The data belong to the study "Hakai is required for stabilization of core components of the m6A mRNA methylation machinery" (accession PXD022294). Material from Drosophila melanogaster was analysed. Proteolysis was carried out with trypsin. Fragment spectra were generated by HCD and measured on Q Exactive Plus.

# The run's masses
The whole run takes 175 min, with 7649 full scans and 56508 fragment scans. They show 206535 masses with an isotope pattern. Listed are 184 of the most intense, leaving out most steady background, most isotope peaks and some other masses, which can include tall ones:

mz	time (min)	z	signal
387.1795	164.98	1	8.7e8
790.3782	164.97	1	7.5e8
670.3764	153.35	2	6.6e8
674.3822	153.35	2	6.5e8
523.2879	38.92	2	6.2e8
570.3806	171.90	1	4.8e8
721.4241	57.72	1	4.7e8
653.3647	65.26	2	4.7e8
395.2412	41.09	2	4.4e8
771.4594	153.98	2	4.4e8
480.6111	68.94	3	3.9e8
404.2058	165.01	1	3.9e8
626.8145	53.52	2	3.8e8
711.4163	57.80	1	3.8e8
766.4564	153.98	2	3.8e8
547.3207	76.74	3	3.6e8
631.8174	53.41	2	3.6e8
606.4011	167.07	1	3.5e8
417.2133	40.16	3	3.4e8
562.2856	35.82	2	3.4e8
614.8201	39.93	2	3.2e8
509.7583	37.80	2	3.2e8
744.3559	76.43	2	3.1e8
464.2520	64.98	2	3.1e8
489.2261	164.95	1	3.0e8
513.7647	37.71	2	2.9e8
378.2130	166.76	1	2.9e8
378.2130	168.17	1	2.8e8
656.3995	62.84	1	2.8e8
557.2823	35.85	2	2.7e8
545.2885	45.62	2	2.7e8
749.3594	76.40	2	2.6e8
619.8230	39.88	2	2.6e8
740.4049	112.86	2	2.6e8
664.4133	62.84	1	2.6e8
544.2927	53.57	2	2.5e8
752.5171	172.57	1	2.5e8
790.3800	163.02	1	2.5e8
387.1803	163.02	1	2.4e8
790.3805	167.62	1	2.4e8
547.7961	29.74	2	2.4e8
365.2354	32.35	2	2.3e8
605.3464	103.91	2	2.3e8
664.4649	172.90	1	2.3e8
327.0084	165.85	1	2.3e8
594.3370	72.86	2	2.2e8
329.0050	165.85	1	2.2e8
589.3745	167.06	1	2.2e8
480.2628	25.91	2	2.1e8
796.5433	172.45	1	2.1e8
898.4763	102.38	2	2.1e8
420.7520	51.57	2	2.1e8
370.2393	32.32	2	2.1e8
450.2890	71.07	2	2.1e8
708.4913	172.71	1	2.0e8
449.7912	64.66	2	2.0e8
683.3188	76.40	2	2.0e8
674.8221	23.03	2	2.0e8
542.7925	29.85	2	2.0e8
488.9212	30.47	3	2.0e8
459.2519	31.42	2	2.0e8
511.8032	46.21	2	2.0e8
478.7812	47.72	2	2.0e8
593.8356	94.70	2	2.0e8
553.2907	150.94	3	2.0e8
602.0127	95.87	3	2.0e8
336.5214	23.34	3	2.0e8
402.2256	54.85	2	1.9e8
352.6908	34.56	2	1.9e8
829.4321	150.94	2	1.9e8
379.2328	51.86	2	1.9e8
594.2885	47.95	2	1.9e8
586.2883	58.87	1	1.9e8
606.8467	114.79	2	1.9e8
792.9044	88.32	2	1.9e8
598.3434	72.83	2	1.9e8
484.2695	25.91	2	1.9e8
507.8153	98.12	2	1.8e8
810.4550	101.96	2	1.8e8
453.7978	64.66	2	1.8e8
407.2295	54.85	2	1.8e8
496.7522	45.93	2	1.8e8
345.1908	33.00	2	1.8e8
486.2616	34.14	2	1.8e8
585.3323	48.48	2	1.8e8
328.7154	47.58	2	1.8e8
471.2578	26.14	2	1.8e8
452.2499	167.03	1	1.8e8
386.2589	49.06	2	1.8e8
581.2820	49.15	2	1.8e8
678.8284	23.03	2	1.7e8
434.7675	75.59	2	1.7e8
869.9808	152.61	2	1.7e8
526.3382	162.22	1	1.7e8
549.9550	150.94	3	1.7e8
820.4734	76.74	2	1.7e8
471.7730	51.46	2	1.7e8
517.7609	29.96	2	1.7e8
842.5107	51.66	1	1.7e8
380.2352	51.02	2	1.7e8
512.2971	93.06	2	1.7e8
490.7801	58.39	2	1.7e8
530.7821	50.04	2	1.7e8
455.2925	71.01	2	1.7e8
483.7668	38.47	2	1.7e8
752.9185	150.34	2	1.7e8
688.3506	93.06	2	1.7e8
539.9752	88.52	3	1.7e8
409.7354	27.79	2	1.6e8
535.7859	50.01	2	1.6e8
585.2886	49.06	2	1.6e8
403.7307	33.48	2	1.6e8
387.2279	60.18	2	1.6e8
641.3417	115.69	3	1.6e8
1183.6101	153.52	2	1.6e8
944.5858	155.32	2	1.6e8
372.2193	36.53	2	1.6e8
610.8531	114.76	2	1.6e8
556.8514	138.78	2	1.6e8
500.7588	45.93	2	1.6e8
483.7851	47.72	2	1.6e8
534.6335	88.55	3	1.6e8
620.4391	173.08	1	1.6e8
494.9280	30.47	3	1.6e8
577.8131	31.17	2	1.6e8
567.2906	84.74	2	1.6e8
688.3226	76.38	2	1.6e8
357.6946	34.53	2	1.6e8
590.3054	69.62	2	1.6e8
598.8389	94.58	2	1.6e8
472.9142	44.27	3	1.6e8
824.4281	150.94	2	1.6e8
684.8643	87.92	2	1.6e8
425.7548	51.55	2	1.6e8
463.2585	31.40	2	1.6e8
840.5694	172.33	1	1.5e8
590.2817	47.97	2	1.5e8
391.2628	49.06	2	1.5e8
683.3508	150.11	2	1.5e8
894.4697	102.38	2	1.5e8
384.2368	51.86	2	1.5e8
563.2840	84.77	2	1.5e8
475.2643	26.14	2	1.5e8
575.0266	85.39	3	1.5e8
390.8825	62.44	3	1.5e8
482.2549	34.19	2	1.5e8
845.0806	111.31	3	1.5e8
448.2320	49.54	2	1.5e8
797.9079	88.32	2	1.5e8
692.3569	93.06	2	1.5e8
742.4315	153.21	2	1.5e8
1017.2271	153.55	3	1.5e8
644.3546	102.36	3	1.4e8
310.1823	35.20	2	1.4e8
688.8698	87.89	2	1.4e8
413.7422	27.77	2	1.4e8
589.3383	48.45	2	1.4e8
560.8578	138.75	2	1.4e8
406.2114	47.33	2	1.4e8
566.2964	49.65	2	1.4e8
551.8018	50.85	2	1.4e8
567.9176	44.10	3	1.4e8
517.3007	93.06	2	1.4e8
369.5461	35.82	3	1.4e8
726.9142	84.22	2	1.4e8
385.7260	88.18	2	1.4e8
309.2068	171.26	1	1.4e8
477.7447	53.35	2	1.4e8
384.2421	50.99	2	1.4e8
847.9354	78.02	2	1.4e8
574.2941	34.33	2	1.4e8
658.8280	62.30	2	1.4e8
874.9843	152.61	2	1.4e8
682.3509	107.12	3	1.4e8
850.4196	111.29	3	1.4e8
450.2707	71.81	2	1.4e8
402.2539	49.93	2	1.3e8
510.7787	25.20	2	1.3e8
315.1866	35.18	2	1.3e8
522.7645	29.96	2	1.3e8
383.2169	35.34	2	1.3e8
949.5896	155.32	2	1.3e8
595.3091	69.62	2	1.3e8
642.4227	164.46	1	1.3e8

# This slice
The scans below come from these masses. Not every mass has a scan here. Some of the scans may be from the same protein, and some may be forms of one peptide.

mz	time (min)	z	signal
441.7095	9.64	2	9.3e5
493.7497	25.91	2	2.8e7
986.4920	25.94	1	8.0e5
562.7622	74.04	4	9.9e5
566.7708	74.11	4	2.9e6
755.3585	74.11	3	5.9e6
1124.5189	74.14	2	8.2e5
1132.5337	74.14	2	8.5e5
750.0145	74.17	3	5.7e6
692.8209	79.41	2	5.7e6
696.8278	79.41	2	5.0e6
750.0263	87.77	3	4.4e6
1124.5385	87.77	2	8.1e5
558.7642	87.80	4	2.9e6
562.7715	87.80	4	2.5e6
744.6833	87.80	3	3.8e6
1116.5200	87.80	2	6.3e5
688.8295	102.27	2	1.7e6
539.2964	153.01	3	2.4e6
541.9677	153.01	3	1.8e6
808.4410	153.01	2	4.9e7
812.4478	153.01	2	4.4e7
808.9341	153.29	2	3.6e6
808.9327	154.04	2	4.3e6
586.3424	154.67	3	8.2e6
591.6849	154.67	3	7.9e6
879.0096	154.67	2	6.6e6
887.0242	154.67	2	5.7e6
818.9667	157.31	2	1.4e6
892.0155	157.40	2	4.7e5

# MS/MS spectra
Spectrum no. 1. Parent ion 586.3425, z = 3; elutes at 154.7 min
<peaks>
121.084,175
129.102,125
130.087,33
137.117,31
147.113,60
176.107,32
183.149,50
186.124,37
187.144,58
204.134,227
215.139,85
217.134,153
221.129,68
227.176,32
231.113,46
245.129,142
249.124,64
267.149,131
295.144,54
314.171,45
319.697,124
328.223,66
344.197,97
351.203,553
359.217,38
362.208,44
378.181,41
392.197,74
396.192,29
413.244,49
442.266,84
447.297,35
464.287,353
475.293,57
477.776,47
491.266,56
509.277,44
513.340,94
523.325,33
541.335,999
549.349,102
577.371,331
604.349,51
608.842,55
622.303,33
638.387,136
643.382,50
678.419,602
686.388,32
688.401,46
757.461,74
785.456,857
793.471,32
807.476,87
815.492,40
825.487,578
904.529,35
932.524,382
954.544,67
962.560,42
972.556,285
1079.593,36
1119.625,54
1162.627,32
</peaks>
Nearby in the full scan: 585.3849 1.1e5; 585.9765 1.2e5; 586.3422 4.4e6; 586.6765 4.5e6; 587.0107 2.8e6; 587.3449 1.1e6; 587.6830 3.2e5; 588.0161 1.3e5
Annotation:
147.113 y1
204.134 y2
351.203 y3
176.107 y3++
464.287 y4
577.371 y5
678.419 y6
825.487 y7
413.244 y7++
972.556 y8
1119.625 y9
608.842 y10++
442.266 b4
541.335 b5
638.387 b6
319.697 b6++
785.456 b7
932.524 b8
1079.593 b9
129.102 y1-H2O
130.087 y1-NH3
186.124 y2-H2O
807.476 y7-H2O
954.544 y8-H2O
477.776 y8-H2O++
523.325 b5-H2O
1162.627 b10-H2O
513.340 a5
757.461 a7
904.529 a8
187.144 internal TL-CO
215.139 internal TL
217.134 internal PF-CO
221.129 internal FT-CO
227.176 internal LI
231.113 internal FT-H2O
245.129 internal PF
249.124 internal FT
267.149 internal FF-CO
295.144 internal FF
314.171 internal LEA
328.223 internal TLI
344.197 internal VPF
362.208 internal FTL
378.181 internal FFT-H2O
392.197 internal PFF
396.192 internal FFT
475.293 internal FTLI
491.266 internal VPFF
509.277 internal FFTL
Putative peptide: KLEAVPFFFTLIFGK, 99%

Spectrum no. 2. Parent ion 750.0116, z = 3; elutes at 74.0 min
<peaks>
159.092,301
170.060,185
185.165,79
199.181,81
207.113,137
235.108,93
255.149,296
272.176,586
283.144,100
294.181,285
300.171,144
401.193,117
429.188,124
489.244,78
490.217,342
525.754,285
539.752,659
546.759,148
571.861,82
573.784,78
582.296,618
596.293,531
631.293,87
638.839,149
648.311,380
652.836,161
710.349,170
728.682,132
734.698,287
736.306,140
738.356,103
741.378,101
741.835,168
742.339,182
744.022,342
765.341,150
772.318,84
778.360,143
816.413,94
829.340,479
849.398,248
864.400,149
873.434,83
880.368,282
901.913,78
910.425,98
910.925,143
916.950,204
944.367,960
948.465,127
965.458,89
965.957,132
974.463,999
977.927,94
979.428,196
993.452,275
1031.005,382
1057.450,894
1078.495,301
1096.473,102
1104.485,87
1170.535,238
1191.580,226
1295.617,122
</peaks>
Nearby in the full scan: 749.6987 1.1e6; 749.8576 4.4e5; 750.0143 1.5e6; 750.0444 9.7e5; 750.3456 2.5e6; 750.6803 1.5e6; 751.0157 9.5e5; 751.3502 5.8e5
Annotation:
294.181 y2
772.318 y6
829.340 y7
944.367 y8
1057.450 y9
1170.535 y10
910.425 y16++
235.108 b2
429.188 b4
736.306 b7
864.400 b8
979.428 b9
490.217 b9++
1078.495 b10
539.752 b10++
1191.580 b11
596.293 b11++
652.836 b12++
710.349 b13++
977.927 b18++
765.341 y7-CH4SO
880.368 y8-CH4SO
993.452 y9-CH4SO
901.913 y16-NH3++
207.113 a2
401.193 a4
728.682 p-CH4SO+++
910.925 y16++ isotope
Putative peptide: YAGHGSYKDVIIDGSM[Oxidation]EDFK, 99%

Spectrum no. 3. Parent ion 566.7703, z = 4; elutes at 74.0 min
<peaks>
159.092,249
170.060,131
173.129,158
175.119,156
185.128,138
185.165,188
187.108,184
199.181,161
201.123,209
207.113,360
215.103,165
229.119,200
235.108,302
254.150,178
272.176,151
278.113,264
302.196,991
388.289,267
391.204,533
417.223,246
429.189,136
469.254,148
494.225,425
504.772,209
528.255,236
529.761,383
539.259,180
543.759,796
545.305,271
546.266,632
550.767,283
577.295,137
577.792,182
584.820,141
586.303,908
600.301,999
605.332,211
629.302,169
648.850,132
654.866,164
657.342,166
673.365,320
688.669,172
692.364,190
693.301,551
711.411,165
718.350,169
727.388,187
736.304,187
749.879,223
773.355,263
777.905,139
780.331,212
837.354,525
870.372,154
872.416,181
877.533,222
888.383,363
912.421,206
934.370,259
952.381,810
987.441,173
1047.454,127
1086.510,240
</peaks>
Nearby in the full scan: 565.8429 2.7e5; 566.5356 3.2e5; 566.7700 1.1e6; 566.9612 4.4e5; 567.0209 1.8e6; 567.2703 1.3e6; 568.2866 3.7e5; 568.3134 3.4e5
Compared with scan 2, this peptide measures about 16.04 Da heavier. Shared peaks include that scan's b2, b4 and b7.
Annotation:
302.196 y2
417.223 y3
546.266 y4
693.301 y5
780.331 y6
837.354 y7
952.381 y8
235.108 b2
429.189 b4
736.304 b7
872.416 b8
987.441 b9
494.225 b9++
1086.510 b10
543.759 b10++
600.301 b11++
528.255 y4-H2O
629.302 y5-CH4SO
773.355 y7-CH4SO
888.383 y8-CH4SO
934.370 y8-H2O
1047.454 y9-H2O
207.113 a2
550.767 p-CH4SO++++
187.108 internal DV-CO
201.123 internal ID-CO
215.103 internal DV
229.119 internal ID
Putative peptide: YAGHGSYK[Label:13C(6)15N(2)]DVIIDGSM[Oxidation]EDFK[Label:13C(6)15N(2)], 99%

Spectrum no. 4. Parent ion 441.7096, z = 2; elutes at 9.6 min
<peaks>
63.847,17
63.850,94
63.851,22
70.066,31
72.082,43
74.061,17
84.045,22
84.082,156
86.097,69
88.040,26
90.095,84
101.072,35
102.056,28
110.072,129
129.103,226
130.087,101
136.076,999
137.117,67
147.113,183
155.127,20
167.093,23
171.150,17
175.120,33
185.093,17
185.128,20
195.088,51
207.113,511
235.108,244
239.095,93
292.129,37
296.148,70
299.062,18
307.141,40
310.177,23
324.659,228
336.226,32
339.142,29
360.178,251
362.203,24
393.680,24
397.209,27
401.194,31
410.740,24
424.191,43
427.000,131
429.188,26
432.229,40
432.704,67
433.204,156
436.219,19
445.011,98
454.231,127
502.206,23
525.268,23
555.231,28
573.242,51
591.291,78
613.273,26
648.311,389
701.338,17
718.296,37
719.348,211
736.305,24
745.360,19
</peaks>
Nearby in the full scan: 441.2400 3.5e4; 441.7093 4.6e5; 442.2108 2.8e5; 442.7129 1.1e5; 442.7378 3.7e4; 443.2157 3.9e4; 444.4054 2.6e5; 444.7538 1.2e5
Relative to scan 2, this peptide measures about 1365.61 Da lighter. Recurring here: scan 2's b2, b4 and b7.
Annotation:
147.113 y1
310.177 y2
397.209 y3
454.231 y4
591.291 y5
296.148 y5++
648.311 y6
324.659 y6++
719.348 y7
360.178 y7++
235.108 b2
292.129 b3
429.188 b4
573.242 b6
736.305 b7
129.103 y1-H2O
130.087 y1-NH3
436.219 y4-H2O
701.338 y7-H2O
555.231 b6-H2O
718.296 b7-H2O
207.113 a2
401.194 a4
432.704 p-H2O++
167.093 internal GH-CO
195.088 internal GH
339.142 internal GHGS
84.082 immonium K-NH3
110.072 immonium H
136.076 immonium Y
Putative peptide: YAGHGSYK, 99%

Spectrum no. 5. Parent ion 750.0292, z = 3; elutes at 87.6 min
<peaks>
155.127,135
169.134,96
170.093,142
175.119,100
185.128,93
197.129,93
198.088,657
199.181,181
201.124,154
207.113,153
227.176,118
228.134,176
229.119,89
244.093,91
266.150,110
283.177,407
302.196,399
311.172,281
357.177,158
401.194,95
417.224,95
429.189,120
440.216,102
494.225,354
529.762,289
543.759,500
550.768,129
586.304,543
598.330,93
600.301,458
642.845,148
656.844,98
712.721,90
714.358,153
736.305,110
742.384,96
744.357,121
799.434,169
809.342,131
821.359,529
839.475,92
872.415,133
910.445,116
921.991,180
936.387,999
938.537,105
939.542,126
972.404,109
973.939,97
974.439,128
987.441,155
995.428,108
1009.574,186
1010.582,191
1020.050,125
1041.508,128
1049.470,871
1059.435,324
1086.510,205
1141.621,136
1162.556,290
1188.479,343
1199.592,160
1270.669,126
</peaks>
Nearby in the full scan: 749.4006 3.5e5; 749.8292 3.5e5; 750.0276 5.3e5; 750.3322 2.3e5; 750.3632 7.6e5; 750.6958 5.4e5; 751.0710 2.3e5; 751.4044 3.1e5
Relative to scan 3, this peptide measures about 15.99 Da lighter. Recurring here: scan 3's b8, b9, b9++, b10, b10++, b11++, y2 and y3. Shifted by that mass: scan 3's y7 to 821.359, y8 to 936.387.
Annotation:
155.127 y1
302.196 y2
417.224 y3
821.359 y7
936.387 y8
1049.470 y9
1162.556 y10
910.445 y16++
429.189 b4
736.305 b7
872.415 b8
987.441 b9
494.225 b9++
1086.510 b10
543.759 b10++
1199.592 b11
600.301 b11++
656.844 b12++
714.358 b13++
973.939 b18++
207.113 a2
401.194 a4
199.181 internal II-CO
201.124 internal ID-CO
227.176 internal II
229.119 internal ID
974.439 b18++ isotope
Putative peptide: YAGHGSYK[Label:13C(6)15N(2)]DVIIDGSMEDFK[Label:13C(6)15N(2)], 99%

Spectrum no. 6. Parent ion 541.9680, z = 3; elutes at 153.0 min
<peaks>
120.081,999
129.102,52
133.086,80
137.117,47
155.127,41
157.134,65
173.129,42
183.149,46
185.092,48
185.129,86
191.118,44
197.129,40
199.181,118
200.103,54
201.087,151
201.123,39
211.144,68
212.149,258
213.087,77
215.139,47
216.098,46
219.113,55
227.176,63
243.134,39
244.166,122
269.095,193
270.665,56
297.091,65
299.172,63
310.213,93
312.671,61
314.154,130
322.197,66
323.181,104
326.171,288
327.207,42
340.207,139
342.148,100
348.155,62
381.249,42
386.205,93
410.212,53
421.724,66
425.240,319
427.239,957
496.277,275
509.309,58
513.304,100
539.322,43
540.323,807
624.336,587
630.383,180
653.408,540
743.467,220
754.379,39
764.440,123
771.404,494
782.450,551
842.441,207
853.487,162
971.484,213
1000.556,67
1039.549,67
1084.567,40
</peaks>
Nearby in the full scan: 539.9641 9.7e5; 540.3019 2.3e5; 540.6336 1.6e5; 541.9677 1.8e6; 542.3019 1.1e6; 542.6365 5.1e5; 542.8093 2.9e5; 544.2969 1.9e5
Annotation:
155.127 y1
212.149 y2
340.207 y3
427.239 y4
540.323 y5
270.665 y5++
653.408 y6
327.207 y6++
782.450 y7
853.487 y8
1000.556 y9
213.087 b2
326.171 b3
425.240 b4
496.277 b5
624.336 b6
771.404 b7
842.441 b8
971.484 b9
1084.567 b10
137.117 y1-H2O
322.197 y3-H2O
323.181 y3-NH3
410.212 y4-NH3
764.440 y7-H2O
754.379 b7-NH3
185.092 a2
173.129 internal IS-CO
183.149 internal PI-CO
191.118 internal FA-CO
199.181 internal LI-CO
200.103 internal AQ
201.087 internal AE
201.123 internal IS
211.144 internal PI
215.139 internal EL-CO
216.098 internal SQ
219.113 internal FA
227.176 internal LI
243.134 internal EL
299.172 internal VAQ
310.213 internal PIV
348.155 internal FAE
381.249 internal PIVA
386.205 internal ISQG
509.309 internal PIVAQ
120.081 immonium F
Putative peptide: DPIVAQFAELISQGK[Label:13C(6)15N(2)], 90%; PDIVAQFAELISQGK[Label:13C(6)15N(2)], 5%
These differ by one swap of neighbours.

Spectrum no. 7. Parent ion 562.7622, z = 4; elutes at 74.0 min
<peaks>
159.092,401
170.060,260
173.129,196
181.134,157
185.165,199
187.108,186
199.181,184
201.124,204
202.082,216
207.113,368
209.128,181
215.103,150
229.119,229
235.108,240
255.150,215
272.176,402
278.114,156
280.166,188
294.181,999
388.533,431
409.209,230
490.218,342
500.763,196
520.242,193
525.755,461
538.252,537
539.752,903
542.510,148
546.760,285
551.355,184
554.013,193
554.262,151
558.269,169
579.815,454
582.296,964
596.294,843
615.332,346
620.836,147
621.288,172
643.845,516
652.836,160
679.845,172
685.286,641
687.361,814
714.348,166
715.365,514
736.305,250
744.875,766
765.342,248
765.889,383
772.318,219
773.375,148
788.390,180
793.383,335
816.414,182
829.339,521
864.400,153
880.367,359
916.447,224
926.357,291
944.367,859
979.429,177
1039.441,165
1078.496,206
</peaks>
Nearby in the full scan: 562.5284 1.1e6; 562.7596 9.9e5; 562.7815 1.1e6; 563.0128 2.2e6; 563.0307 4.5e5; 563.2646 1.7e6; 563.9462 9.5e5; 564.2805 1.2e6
The same neutral mass as scan 2, at another charge and at about the same time. Recurring here: scan 2's b10, b10++, b11++, b12++, y2, y6, y7 and y8.
Annotation:
294.181 y2
409.209 y3
538.252 y4
685.286 y5
772.318 y6
829.339 y7
944.367 y8
235.108 b2
736.305 b7
864.400 b8
979.429 b9
490.218 b9++
1078.496 b10
539.752 b10++
596.294 b11++
652.836 b12++
520.242 y4-H2O
621.288 y5-CH4SO
765.342 y7-CH4SO
880.367 y8-CH4SO
926.357 y8-H2O
1039.441 y9-H2O
773.375 b15-H2O++
207.113 a2
546.760 p-CH4SO++++
187.108 internal DV-CO
201.124 internal ID-CO
215.103 internal DV
229.119 internal ID
Putative peptide: YAGHGSYKDVIIDGSM[Oxidation]EDFK, 99%

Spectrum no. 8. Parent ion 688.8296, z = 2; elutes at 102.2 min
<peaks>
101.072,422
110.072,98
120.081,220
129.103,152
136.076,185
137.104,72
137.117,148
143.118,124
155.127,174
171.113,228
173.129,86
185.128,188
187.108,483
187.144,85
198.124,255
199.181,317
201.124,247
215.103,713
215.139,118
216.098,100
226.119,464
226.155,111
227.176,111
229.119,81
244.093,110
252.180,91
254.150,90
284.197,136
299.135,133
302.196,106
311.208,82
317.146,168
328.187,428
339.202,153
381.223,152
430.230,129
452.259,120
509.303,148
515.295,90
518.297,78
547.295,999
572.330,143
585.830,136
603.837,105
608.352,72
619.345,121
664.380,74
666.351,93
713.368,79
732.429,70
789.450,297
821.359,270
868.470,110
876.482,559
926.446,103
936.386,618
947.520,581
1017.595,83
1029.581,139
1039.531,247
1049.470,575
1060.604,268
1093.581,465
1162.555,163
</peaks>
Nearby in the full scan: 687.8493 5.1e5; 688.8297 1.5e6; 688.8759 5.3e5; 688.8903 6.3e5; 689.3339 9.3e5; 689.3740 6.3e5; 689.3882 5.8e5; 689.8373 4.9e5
Compared with scan 5, this peptide measures about 871.42 Da lighter. Shared peaks include that scan's y1, y2, y7, y8, y9 and y10.
Annotation:
155.127 y1
302.196 y2
821.359 y7
936.386 y8
1049.470 y9
1162.555 y10
215.103 b2
328.187 b3
137.117 y1-H2O
187.108 a2
120.081 immonium F
Putative peptide: DVIIDGSMEDFK[Label:13C(6)15N(2)], 99%

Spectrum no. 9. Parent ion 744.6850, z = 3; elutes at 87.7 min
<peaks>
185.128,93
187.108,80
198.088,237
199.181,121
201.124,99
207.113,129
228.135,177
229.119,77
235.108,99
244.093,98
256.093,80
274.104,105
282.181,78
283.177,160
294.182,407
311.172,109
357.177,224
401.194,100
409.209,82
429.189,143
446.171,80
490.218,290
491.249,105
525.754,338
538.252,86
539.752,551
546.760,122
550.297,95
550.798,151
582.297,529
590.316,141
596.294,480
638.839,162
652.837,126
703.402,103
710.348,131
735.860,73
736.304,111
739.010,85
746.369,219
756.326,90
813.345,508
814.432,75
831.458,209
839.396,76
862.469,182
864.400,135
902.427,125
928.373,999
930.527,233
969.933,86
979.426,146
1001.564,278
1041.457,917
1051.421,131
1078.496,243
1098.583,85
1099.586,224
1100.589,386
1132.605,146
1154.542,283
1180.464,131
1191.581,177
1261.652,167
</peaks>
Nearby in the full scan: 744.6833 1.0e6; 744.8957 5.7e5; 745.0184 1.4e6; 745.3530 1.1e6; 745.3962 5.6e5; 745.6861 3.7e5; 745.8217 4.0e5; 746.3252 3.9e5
Against scan 2, the neutral mass is about 15.98 Da lighter. Shared peaks include scan 2's b9++, b10, b10++, b11, b11++, b12++, b13++ and y2. Shifted by that mass, divided by the ion's charge: that scan's b18++ to 969.933, y6 to 756.326, y7 to 813.345, y8 to 928.373, y9 to 1041.457.
Annotation:
294.182 y2
409.209 y3
538.252 y4
756.326 y6
813.345 y7
928.373 y8
1041.457 y9
1154.542 y10
902.427 y16++
235.108 b2
429.189 b4
736.304 b7
864.400 b8
979.426 b9
490.218 b9++
1078.496 b10
539.752 b10++
1191.581 b11
596.294 b11++
652.837 b12++
710.348 b13++
969.933 b18++
207.113 a2
401.194 a4
739.010 p-NH3+++
201.124 internal ID-CO
229.119 internal ID
Putative peptide: YAGHGSYKDVIIDGSMEDFK, 99%
Probable second peptide in the scan: INEMAVQIVEQSK, 2+, precursor 744.89. Ions: b2 228.135, b3 357.177, y4 491.249, y5 590.316, y6 703.402, y7 831.458, y8 930.527, y9 1001.564, y10 1132.605, y11 1261.652

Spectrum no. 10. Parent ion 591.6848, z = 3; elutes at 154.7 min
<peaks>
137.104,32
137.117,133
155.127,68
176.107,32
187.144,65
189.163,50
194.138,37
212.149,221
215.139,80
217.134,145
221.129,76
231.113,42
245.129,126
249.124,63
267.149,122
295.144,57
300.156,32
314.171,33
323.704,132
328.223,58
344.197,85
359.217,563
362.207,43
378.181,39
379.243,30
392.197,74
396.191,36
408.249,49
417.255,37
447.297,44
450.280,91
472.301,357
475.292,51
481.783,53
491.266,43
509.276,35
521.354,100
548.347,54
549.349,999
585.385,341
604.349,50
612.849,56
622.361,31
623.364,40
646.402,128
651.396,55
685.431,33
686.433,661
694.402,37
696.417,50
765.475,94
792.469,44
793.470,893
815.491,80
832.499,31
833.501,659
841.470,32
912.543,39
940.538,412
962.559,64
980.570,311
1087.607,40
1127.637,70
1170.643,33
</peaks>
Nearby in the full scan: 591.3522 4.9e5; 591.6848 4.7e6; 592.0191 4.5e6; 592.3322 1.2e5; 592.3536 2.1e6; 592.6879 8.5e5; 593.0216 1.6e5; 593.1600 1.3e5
Annotation:
155.127 y1
212.149 y2
359.217 y3
472.301 y4
585.385 y5
686.433 y6
833.501 y7
417.255 y7++
980.570 y8
1127.637 y9
612.849 y10++
379.243 b3
450.280 b4
549.349 b5
646.402 b6
323.704 b6++
793.470 b7
940.538 b8
1087.607 b9
137.117 y1-H2O
194.138 y2-H2O
815.491 y7-H2O
408.249 y7-H2O++
962.559 y8-H2O
481.783 y8-H2O++
217.134 b4-NH3++
1170.643 b10-H2O
521.354 a5
765.475 a7
912.543 a8
187.144 internal TL-CO
215.139 internal TL
221.129 internal FT-CO
231.113 internal FT-H2O
245.129 internal PF
249.124 internal FT
267.149 internal FF-CO
295.144 internal FF
300.156 internal EAV
314.171 internal LEA
328.223 internal TLI
344.197 internal VPF
362.207 internal FTL
378.181 internal FFT-H2O
392.197 internal PFF
396.191 internal FFT
475.292 internal FTLI
491.266 internal VPFF
509.276 internal FFTL
Putative peptide: K[Label:13C(6)15N(2)]LEAVPFFFTLIFGK[Label:13C(6)15N(2)], 99%

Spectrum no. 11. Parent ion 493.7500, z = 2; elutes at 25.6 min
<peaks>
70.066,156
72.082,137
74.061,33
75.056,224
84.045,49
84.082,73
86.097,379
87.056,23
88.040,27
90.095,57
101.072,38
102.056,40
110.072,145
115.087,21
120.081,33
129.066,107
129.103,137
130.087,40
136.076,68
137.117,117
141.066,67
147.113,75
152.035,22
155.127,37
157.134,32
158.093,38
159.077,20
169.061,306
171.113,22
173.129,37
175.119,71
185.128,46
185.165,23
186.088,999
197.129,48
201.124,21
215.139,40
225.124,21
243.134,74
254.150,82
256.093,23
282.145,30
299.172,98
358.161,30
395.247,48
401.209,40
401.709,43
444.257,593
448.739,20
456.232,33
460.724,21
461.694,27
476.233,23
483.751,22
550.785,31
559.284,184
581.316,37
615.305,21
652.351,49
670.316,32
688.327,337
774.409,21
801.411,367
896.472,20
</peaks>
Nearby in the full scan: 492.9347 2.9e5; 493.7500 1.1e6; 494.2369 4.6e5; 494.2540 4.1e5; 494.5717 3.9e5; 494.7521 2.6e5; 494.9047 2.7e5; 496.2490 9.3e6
Annotation:
175.119 y1
444.257 y4
559.284 y5
688.327 y6
801.411 y7
401.209 y7++
186.088 b2
299.172 b3
670.316 y6-H2O
456.232 y8-H2O++
169.061 b2-NH3
282.145 b3-NH3
158.093 a2
215.139 internal IE-CO
225.124 internal IE-H2O
243.134 internal IE
358.161 internal IED
70.066 immonium P
74.061 immonium T
84.045 immonium E-H2O
86.097 immonium L/I
88.040 immonium D
101.072 immonium Q
102.056 immonium E
Putative peptide: GQIEDPATR, 99%

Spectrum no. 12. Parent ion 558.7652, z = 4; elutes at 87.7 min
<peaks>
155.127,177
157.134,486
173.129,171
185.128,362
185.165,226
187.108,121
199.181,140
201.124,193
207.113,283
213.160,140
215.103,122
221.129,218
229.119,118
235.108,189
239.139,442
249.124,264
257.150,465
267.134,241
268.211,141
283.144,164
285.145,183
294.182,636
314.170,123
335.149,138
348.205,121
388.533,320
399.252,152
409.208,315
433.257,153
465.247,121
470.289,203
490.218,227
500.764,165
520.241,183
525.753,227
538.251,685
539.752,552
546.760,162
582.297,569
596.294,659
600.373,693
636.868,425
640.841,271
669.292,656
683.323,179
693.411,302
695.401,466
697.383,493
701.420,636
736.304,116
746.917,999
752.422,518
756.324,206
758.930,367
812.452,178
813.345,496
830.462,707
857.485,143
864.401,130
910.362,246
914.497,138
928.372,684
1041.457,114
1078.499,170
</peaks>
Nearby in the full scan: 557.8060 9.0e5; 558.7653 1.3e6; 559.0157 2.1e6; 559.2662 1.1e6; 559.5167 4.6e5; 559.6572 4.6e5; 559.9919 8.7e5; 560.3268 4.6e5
The same neutral mass as scan 9, at another charge and at about the same time. Recurring here: scan 9's b11++, y2, y3, y4, y6, y7, y8 and y9.
Annotation:
294.182 y2
409.208 y3
538.251 y4
669.292 y5
335.149 y5++
756.324 y6
813.345 y7
928.372 y8
1041.457 y9
235.108 b2
736.304 b7
864.401 b8
490.218 b9++
1078.499 b10
539.752 b10++
596.294 b11++
520.241 y4-H2O
910.362 y8-H2O
207.113 a2
Putative peptide: YAGHGSYKDVIIDGSMEDFK, 99%

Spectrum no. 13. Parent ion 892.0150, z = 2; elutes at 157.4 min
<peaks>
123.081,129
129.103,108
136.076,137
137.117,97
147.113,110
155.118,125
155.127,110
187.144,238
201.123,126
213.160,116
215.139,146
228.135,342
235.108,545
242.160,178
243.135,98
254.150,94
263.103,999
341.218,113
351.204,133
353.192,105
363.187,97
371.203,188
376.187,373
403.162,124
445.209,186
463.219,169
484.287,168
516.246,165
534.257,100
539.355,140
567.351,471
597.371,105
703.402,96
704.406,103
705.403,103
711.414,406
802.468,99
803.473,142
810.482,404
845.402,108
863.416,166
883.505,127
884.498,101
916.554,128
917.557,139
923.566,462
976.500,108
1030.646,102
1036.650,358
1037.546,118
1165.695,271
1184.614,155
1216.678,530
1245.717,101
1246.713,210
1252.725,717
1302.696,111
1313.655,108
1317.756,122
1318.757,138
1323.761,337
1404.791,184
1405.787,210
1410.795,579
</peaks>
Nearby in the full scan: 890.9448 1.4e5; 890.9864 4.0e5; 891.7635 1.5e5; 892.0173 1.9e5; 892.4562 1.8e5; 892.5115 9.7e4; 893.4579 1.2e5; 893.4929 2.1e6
Annotation: -
Putative peptide: no reliable match

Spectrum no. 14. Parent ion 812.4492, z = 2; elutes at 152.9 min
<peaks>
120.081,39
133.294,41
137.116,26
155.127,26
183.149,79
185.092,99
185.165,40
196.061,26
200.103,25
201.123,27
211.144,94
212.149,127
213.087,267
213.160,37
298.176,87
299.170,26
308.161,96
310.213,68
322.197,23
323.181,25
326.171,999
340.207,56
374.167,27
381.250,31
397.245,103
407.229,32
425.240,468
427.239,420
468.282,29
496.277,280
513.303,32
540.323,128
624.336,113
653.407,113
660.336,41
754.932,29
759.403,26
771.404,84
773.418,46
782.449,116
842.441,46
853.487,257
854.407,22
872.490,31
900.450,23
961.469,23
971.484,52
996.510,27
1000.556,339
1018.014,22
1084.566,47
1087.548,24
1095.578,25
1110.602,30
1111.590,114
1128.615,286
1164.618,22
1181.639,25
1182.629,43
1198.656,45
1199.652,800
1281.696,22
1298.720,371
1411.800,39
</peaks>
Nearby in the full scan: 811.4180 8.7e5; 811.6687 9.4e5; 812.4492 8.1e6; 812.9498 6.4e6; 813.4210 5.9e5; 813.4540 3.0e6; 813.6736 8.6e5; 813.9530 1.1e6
The same neutral mass as scan 6, at another charge and at about the same time. The peaks in common include that scan's y2, y3, y4, y5, y6, y7, y8 and y9.
Annotation:
155.127 y1
212.149 y2
340.207 y3
427.239 y4
540.323 y5
653.407 y6
782.449 y7
853.487 y8
1000.556 y9
1128.615 y10
1199.652 y11
1298.720 y12
1411.800 y13
754.932 y14++
213.087 b2
326.171 b3
425.240 b4
496.277 b5
624.336 b6
771.404 b7
842.441 b8
971.484 b9
1084.566 b10
137.116 y1-H2O
322.197 y3-H2O
323.181 y3-NH3
1110.602 y10-H2O
1111.590 y10-NH3
1181.639 y11-H2O
1182.629 y11-NH3
1281.696 y12-NH3
308.161 b3-H2O
407.229 b4-H2O
185.092 a2
298.176 a3
397.245 a4
468.282 a5
183.149 internal PI-CO
185.165 internal IV-CO
200.103 internal AQ
201.123 internal IS
211.144 internal PI
213.160 internal IV
299.170 internal VAQ
310.213 internal PIV
381.250 internal PIVA
120.081 immonium F
Putative peptide: DPIVAQFAELISQGK[Label:13C(6)15N(2)], 99%

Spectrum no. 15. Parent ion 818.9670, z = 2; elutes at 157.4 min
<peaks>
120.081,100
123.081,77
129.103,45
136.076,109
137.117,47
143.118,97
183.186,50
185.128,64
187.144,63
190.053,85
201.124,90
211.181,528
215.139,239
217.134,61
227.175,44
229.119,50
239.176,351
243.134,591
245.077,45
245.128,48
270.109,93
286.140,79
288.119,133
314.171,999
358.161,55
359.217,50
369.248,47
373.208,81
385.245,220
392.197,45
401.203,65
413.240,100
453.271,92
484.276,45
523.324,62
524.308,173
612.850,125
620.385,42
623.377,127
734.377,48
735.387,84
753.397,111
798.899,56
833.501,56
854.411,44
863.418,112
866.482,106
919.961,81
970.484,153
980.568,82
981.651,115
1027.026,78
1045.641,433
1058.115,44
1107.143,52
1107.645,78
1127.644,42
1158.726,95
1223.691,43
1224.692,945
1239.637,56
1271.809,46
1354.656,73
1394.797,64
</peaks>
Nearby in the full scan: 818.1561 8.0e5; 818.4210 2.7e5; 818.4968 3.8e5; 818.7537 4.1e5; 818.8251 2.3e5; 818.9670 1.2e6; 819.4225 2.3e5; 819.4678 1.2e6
Relative to scan 10, this peptide measures about 136.11 Da lighter. Shared peaks include that scan's y3, y7, y8, y9 and y10++. Shifted by that mass: scan 10's b3 to 243.134 (b2 here), b4 to 314.171 (b3 here), b5 to 413.240 (b4 here).
Annotation:
359.217 y3
833.501 y7
980.568 y8
1127.644 y9
1224.692 y10
612.850 y10++
1394.797 y12
243.134 b2
314.171 b3
413.240 b4
137.117 y1-H2O
215.139 a2
385.245 a4
392.197 internal PFF
753.397 internal PFFFTL
120.081 immonium F
Putative peptide: LEAVPFFFTLIFGK[Label:13C(6)15N(2)], 99%

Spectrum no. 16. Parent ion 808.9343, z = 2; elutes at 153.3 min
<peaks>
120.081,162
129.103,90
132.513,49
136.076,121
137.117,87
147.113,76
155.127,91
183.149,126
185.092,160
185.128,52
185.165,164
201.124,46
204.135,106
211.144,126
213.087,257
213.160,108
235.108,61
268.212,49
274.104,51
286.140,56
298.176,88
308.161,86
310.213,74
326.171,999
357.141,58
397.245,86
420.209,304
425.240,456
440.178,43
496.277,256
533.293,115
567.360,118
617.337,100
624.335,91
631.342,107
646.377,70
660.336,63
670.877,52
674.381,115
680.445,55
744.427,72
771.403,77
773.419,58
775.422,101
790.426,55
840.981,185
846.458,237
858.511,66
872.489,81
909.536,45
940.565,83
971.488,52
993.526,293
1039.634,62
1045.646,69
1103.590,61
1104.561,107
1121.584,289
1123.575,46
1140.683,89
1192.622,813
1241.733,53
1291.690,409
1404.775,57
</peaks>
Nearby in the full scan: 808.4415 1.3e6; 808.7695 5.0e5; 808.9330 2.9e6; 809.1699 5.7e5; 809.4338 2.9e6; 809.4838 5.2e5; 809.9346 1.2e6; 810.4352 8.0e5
Against scan 6, the neutral mass is about 7.03 Da lighter. The peaks in common include that scan's b2, b3, b4, b5, b6, b7 and b9. Shifted by that mass: that scan's y4 to 420.209, y5 to 533.293, y6 to 646.377, y7 to 775.422, y8 to 846.458.
Annotation:
147.113 y1
204.135 y2
420.209 y4
533.293 y5
646.377 y6
775.422 y7
846.458 y8
993.526 y9
1121.584 y10
1192.622 y11
1291.690 y12
1404.775 y13
213.087 b2
326.171 b3
425.240 b4
496.277 b5
624.335 b6
771.403 b7
971.488 b9
129.103 y1-H2O
1104.561 y10-NH3
308.161 b3-H2O
185.092 a2
298.176 a3
397.245 a4
183.149 internal PI-CO
185.165 internal IV-CO
201.124 internal IS
211.144 internal PI
213.160 internal IV
274.104 internal SQ[Deamidated]G
310.213 internal PIV
120.081 immonium F
Putative peptide: DPIVAQFAELISQ[Deamidated]GK, 95%

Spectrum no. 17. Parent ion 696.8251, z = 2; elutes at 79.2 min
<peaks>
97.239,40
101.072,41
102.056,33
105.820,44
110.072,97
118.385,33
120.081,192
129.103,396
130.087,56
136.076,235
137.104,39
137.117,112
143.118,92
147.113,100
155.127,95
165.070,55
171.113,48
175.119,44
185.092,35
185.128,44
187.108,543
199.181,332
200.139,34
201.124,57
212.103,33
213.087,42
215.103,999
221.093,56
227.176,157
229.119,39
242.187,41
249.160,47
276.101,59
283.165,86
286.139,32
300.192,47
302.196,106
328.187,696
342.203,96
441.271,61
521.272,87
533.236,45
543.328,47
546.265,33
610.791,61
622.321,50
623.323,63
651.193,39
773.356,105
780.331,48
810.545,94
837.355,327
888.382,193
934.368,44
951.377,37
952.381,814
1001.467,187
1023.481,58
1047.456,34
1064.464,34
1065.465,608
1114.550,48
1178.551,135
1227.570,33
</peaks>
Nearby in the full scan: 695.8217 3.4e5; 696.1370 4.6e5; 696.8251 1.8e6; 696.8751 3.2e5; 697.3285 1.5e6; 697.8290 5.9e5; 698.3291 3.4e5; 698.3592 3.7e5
Relative to scan 8, this peptide measures about 15.99 Da heavier. Shared peaks include scan 8's b2, b3, y1 and y2. Shifted by that mass: that scan's y7 to 837.355, y8 to 952.381, y9 to 1065.465, y10 to 1178.551.
Annotation:
155.127 y1
302.196 y2
546.265 y4
780.331 y6
837.355 y7
952.381 y8
1065.465 y9
533.236 y9++
1178.551 y10
215.103 b2
328.187 b3
441.271 b4
137.117 y1-H2O
773.356 y7-CH4SO
888.382 y8-CH4SO
934.368 y8-H2O
1001.467 y9-CH4SO
1047.456 y9-H2O
1114.550 y10-CH4SO
187.108 a2
300.192 a3
199.181 internal II-CO
201.124 internal ID-CO
227.176 internal II
229.119 internal ID
286.139 internal IDG
342.203 internal IID
102.056 immonium E
120.081 immonium F
Putative peptide: DVIIDGSM[Oxidation]EDFK[Label:13C(6)15N(2)], 99%

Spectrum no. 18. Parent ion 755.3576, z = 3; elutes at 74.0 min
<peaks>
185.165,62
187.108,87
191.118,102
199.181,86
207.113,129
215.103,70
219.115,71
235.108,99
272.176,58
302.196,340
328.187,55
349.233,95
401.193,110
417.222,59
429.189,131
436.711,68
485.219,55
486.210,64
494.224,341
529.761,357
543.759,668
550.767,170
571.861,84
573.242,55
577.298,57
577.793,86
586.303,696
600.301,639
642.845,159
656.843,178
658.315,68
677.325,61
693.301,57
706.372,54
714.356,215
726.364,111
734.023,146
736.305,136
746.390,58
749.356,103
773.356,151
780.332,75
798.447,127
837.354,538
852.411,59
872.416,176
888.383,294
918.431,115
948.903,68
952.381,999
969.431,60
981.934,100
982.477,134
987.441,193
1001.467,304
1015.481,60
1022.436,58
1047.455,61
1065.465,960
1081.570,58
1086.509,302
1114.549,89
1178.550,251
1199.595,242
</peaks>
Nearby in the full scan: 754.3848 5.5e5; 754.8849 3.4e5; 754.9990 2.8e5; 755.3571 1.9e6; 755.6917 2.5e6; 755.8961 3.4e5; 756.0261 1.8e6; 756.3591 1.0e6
The same neutral mass as scan 3, at another charge and at about the same time. Shared peaks include that scan's b10++, b11++, y2, y3, y5, y6, y7 and y8.
Annotation:
302.196 y2
417.222 y3
693.301 y5
780.332 y6
837.354 y7
952.381 y8
1065.465 y9
1178.550 y10
918.431 y16++
658.315 y17+++
1015.481 y18++
677.325 y18+++
235.108 b2
429.189 b4
486.210 b5
573.242 b6
736.305 b7
872.416 b8
436.711 b8++
987.441 b9
494.224 b9++
1086.509 b10
543.759 b10++
1199.595 b11
600.301 b11++
656.843 b12++
714.356 b13++
981.934 b18++
773.356 y7-CH4SO
888.383 y8-CH4SO
1001.467 y9-CH4SO
1047.455 y9-H2O
1114.549 y10-CH4SO
969.431 b9-H2O
485.219 b9-H2O++
207.113 a2
401.193 a4
734.023 p-CH4SO+++
749.356 p-H2O+++
187.108 internal DV-CO
215.103 internal DV
328.187 internal DVI
Putative peptide: YAGHGSYK[Label:13C(6)15N(2)]DVIIDGSM[Oxidation]EDFK[Label:13C(6)15N(2)], 99%

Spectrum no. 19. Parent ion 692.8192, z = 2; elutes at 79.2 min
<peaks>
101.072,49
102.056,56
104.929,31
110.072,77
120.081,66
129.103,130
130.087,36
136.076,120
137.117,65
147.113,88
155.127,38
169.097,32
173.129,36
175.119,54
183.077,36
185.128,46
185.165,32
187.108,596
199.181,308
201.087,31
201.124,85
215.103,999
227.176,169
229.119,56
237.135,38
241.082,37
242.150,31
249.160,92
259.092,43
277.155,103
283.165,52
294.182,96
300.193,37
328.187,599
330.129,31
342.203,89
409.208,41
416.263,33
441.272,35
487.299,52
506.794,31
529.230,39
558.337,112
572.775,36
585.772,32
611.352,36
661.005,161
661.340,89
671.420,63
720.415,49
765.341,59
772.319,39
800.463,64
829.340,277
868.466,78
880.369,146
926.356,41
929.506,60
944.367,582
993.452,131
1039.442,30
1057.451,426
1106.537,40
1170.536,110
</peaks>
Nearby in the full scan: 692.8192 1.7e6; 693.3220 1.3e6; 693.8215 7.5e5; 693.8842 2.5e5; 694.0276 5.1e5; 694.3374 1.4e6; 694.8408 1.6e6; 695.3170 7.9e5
Against scan 17, the neutral mass is about 8.01 Da lighter. Shared peaks include scan 17's b2, b3 and b4. Shifted by that mass: that scan's y1 to 147.113, y2 to 294.182, y6 to 772.319, y7 to 829.340, y8 to 944.367.
Annotation:
147.113 y1
294.182 y2
409.208 y3
772.319 y6
829.340 y7
944.367 y8
1057.451 y9
529.230 y9++
1170.536 y10
585.772 y10++
215.103 b2
328.187 b3
441.272 b4
129.103 y1-H2O
130.087 y1-NH3
277.155 y2-NH3
765.341 y7-CH4SO
880.369 y8-CH4SO
926.356 y8-H2O
993.452 y9-CH4SO
1039.442 y9-H2O
1106.537 y10-CH4SO
187.108 a2
300.193 a3
199.181 internal II-CO
201.124 internal ID-CO
227.176 internal II
229.119 internal ID
342.203 internal IID
102.056 immonium E
120.081 immonium F
Putative peptide: DVIIDGSM[Oxidation]EDFK, 99%

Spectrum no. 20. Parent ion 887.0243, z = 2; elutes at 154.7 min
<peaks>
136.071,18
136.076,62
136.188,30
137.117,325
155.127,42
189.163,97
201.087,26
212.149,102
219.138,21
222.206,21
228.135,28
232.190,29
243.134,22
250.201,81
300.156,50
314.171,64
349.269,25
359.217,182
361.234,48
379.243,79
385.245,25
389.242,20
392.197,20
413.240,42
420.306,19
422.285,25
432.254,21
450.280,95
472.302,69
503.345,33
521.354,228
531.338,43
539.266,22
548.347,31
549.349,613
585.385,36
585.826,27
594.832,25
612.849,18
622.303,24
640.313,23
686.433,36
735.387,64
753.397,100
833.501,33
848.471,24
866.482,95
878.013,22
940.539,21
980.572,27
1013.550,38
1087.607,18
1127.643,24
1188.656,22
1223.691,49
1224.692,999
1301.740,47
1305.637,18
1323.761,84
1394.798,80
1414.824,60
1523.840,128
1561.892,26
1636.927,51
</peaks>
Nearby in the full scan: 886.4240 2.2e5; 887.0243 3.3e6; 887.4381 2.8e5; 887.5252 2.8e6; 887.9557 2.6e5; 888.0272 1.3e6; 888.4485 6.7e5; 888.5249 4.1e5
The same neutral mass as scan 10, in a different charge state and at about the same time. The peaks in common include scan 10's y3, y4, y5, y6, y7, y8, y9 and y10++.
Annotation:
155.127 y1
212.149 y2
359.217 y3
472.302 y4
585.385 y5
686.433 y6
833.501 y7
980.572 y8
1127.643 y9
1224.692 y10
612.849 y10++
1323.761 y11
1394.798 y12
1523.840 y13
1636.927 y14
250.201 b2
379.243 b3
450.280 b4
549.349 b5
940.539 b8
1087.607 b9
1188.656 b10
594.832 b10++
1301.740 b11
1414.824 b12
1561.892 b13
137.117 y1-H2O
232.190 b2-H2O
361.234 b3-H2O
531.338 b5-H2O
585.826 b10-H2O++
222.206 a2
422.285 a4
521.354 a5
878.013 p-H2O++
201.087 internal EA
243.134 internal LE
300.156 internal EAV
314.171 internal LEA
392.197 internal PFF
413.240 internal LEAV
539.266 internal PFFF
640.313 internal PFFFT
753.397 internal PFFFTL
Putative peptide: K[Label:13C(6)15N(2)]LEAVPFFFTLIFGK[Label:13C(6)15N(2)], 99%

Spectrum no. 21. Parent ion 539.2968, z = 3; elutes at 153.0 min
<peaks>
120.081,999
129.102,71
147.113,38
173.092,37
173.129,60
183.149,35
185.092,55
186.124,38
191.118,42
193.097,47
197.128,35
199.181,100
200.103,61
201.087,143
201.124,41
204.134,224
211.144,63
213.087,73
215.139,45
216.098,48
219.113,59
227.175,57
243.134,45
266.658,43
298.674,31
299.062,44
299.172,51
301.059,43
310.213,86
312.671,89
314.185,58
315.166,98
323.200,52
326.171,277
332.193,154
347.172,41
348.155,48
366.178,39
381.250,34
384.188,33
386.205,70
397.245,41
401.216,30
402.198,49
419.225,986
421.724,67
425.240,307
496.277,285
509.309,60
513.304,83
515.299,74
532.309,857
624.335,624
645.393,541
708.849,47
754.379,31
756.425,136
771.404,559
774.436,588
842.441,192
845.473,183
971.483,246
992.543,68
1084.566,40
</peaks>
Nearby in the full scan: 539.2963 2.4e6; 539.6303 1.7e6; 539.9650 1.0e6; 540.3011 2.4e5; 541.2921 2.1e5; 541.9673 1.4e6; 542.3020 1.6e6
Compared with scan 16, the neutral mass is about 0.99 Da lighter. Shared peaks include that scan's b3, b4, b5, b6, b7, b9, y1 and y2. Shifted by that mass: that scan's y4 to 419.225, y5 to 532.309, y6 to 645.393, y7 to 774.436, y8 to 845.473.
Annotation:
147.113 y1
204.134 y2
332.193 y3
419.225 y4
532.309 y5
266.658 y5++
645.393 y6
323.200 y6++
774.436 y7
845.473 y8
992.543 y9
213.087 b2
326.171 b3
425.240 b4
496.277 b5
624.335 b6
771.404 b7
842.441 b8
971.483 b9
1084.566 b10
129.102 y1-H2O
186.124 y2-H2O
314.185 y3-H2O
315.166 y3-NH3
401.216 y4-H2O
402.198 y4-NH3
756.425 y7-H2O
754.379 b7-NH3
185.092 a2
397.245 a4
173.092 internal AE-CO
173.129 internal IS-CO
183.149 internal PI-CO
191.118 internal FA-CO
199.181 internal LI-CO
200.103 internal AQ
201.087 internal AE
201.124 internal IS
211.144 internal PI
215.139 internal EL-CO
216.098 internal SQ
219.113 internal FA
227.175 internal LI
243.134 internal EL
299.172 internal VAQ
310.213 internal PIV
347.172 internal AQF
348.155 internal FAE
381.250 internal PIVA
386.205 internal ISQG
509.309 internal PIVAQ
120.081 immonium F
Putative peptide: DPIVAQFAELISQGK, 95%

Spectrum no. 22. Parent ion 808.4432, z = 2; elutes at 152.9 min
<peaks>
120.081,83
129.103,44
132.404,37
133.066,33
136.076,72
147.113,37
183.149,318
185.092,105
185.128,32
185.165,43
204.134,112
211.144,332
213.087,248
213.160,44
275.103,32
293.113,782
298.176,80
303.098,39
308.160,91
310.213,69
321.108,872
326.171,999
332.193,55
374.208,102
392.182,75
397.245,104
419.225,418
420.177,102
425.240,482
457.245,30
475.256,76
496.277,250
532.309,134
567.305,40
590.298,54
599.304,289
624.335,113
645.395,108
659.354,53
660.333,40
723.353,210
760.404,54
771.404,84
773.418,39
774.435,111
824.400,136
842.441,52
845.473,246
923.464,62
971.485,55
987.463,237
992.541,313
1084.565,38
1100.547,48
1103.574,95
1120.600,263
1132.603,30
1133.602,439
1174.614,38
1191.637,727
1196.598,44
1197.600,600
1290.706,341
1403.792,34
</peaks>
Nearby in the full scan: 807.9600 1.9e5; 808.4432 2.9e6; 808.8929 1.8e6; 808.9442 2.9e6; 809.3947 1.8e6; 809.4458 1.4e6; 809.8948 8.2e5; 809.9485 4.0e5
Same neutral mass as scan 21, in a different charge state and at about the same time. Shared peaks include scan 21's y2, y3, y4, y5, y6, y7, y8 and y9.
Annotation:
147.113 y1
204.134 y2
332.193 y3
419.225 y4
532.309 y5
645.395 y6
774.435 y7
845.473 y8
992.541 y9
1120.600 y10
1191.637 y11
1290.706 y12
1403.792 y13
213.087 b2
326.171 b3
425.240 b4
496.277 b5
624.335 b6
771.404 b7
842.441 b8
971.485 b9
1084.565 b10
129.103 y1-H2O
1103.574 y10-NH3
1174.614 y11-NH3
308.160 b3-H2O
185.092 a2
298.176 a3
397.245 a4
183.149 internal PI-CO
185.165 internal IV-CO
211.144 internal PI
213.160 internal IV
310.213 internal PIV
120.081 immonium F
Putative peptide: DPIVAQFAELISQGK, 99%

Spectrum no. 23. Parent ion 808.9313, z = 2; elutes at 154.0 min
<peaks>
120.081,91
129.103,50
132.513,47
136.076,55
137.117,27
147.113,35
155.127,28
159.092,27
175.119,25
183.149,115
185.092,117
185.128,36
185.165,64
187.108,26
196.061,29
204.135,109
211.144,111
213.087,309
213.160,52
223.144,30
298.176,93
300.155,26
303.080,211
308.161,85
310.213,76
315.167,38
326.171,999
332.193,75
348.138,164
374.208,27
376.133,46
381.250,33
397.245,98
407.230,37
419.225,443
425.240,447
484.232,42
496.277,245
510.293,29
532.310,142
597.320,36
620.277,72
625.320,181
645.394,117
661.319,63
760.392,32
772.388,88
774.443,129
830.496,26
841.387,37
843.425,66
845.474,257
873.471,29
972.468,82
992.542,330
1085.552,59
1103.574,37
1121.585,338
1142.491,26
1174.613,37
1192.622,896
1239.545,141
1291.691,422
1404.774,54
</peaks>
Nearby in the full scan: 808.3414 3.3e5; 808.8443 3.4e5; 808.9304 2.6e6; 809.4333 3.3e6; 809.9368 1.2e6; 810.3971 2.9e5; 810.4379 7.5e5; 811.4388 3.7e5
The same precursor as scan 16. A modification may sit on another residue here, which would move the fragments between the two sites. The peaks in common include scan 16's b4, b5, y1, y2, y10, y11, y12 and y13.
Annotation:
147.113 y1
204.135 y2
332.193 y3
419.225 y4
532.310 y5
645.394 y6
774.443 y7
845.474 y8
992.542 y9
1121.585 y10
1192.622 y11
1291.691 y12
1404.774 y13
213.087 b2
326.171 b3
425.240 b4
496.277 b5
625.320 b6
772.388 b7
843.425 b8
972.468 b9
1085.552 b10
129.103 y1-H2O
187.108 y2-NH3
315.167 y3-NH3
1103.574 y10-H2O
1174.613 y11-H2O
308.161 b3-H2O
407.230 b4-H2O
185.092 a2
298.176 a3
397.245 a4
183.149 internal PI-CO
185.165 internal IV-CO
211.144 internal PI
213.160 internal IV
300.155 internal VAQ[Deamidated]
310.213 internal PIV
381.250 internal PIVA
510.293 internal PIVAQ[Deamidated]
120.081 immonium F
Putative peptide: DPIVAQ[Deamidated]FAELISQGK, 99%

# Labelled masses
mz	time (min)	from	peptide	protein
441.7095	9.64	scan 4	YAGHGSYK	EG:22E5.5
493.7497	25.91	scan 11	GQIEDPATR	EG:22E5.5
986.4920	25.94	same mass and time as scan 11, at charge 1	GQIEDPATR	EG:22E5.5
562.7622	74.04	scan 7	YAGHGSYKDVIIDGSM[Oxidation]EDFK	EG:22E5.5
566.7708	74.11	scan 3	YAGHGSYK[Label:13C(6)15N(2)]DVIIDGSM[Oxidation]EDFK[Label:13C(6)15N(2)]	EG:22E5.5
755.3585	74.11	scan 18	YAGHGSYK[Label:13C(6)15N(2)]DVIIDGSM[Oxidation]EDFK[Label:13C(6)15N(2)]	EG:22E5.5
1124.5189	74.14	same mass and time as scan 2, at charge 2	YAGHGSYKDVIIDGSM[Oxidation]EDFK	EG:22E5.5
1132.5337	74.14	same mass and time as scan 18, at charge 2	YAGHGSYK[Label:13C(6)15N(2)]DVIIDGSM[Oxidation]EDFK[Label:13C(6)15N(2)]	EG:22E5.5
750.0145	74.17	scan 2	YAGHGSYKDVIIDGSM[Oxidation]EDFK	EG:22E5.5
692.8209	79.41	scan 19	DVIIDGSM[Oxidation]EDFK	EG:22E5.5
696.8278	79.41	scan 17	DVIIDGSM[Oxidation]EDFK[Label:13C(6)15N(2)]	EG:22E5.5
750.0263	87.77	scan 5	YAGHGSYK[Label:13C(6)15N(2)]DVIIDGSMEDFK[Label:13C(6)15N(2)]	EG:22E5.5
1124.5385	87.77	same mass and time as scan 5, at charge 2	YAGHGSYK[Label:13C(6)15N(2)]DVIIDGSMEDFK[Label:13C(6)15N(2)]	EG:22E5.5
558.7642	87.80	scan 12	YAGHGSYKDVIIDGSMEDFK	EG:22E5.5
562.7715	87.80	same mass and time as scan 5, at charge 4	YAGHGSYK[Label:13C(6)15N(2)]DVIIDGSMEDFK[Label:13C(6)15N(2)]	EG:22E5.5
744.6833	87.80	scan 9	YAGHGSYKDVIIDGSMEDFK	EG:22E5.5
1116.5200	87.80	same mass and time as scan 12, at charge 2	YAGHGSYKDVIIDGSMEDFK	EG:22E5.5
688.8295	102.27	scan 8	DVIIDGSMEDFK[Label:13C(6)15N(2)]	EG:22E5.5
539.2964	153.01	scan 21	DPIVAQFAELISQGK	EG:22E5.5
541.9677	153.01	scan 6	DPIVAQFAELISQGK[Label:13C(6)15N(2)]	EG:22E5.5
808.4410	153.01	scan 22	DPIVAQFAELISQGK	EG:22E5.5
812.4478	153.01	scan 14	DPIVAQFAELISQGK[Label:13C(6)15N(2)]	EG:22E5.5
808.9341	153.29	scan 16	DPIVAQFAELISQ[Deamidated]GK	EG:22E5.5
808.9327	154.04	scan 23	DPIVAQ[Deamidated]FAELISQGK	EG:22E5.5
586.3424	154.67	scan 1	KLEAVPFFFTLIFGK	EG:22E5.5
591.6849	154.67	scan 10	K[Label:13C(6)15N(2)]LEAVPFFFTLIFGK[Label:13C(6)15N(2)]	EG:22E5.5
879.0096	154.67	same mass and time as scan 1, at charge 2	KLEAVPFFFTLIFGK	EG:22E5.5
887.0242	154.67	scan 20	K[Label:13C(6)15N(2)]LEAVPFFFTLIFGK[Label:13C(6)15N(2)]	EG:22E5.5
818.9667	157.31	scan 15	LEAVPFFFTLIFGK[Label:13C(6)15N(2)]	EG:22E5.5
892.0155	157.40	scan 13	not assigned	-

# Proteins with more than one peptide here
- Scans 1, 2, 3, 4, 5, 6, 7, 8, 9, 10, 11, 12, 14, 15, 16, 17, 18, 19, 20, 21, 22 and 23: 7 peptides of EG:22E5.5 protein (EG:22E5.5, Q7K7B5). These scans cover residues 565-579, 583-602, 623-637 and 642-650 of its 665 residues.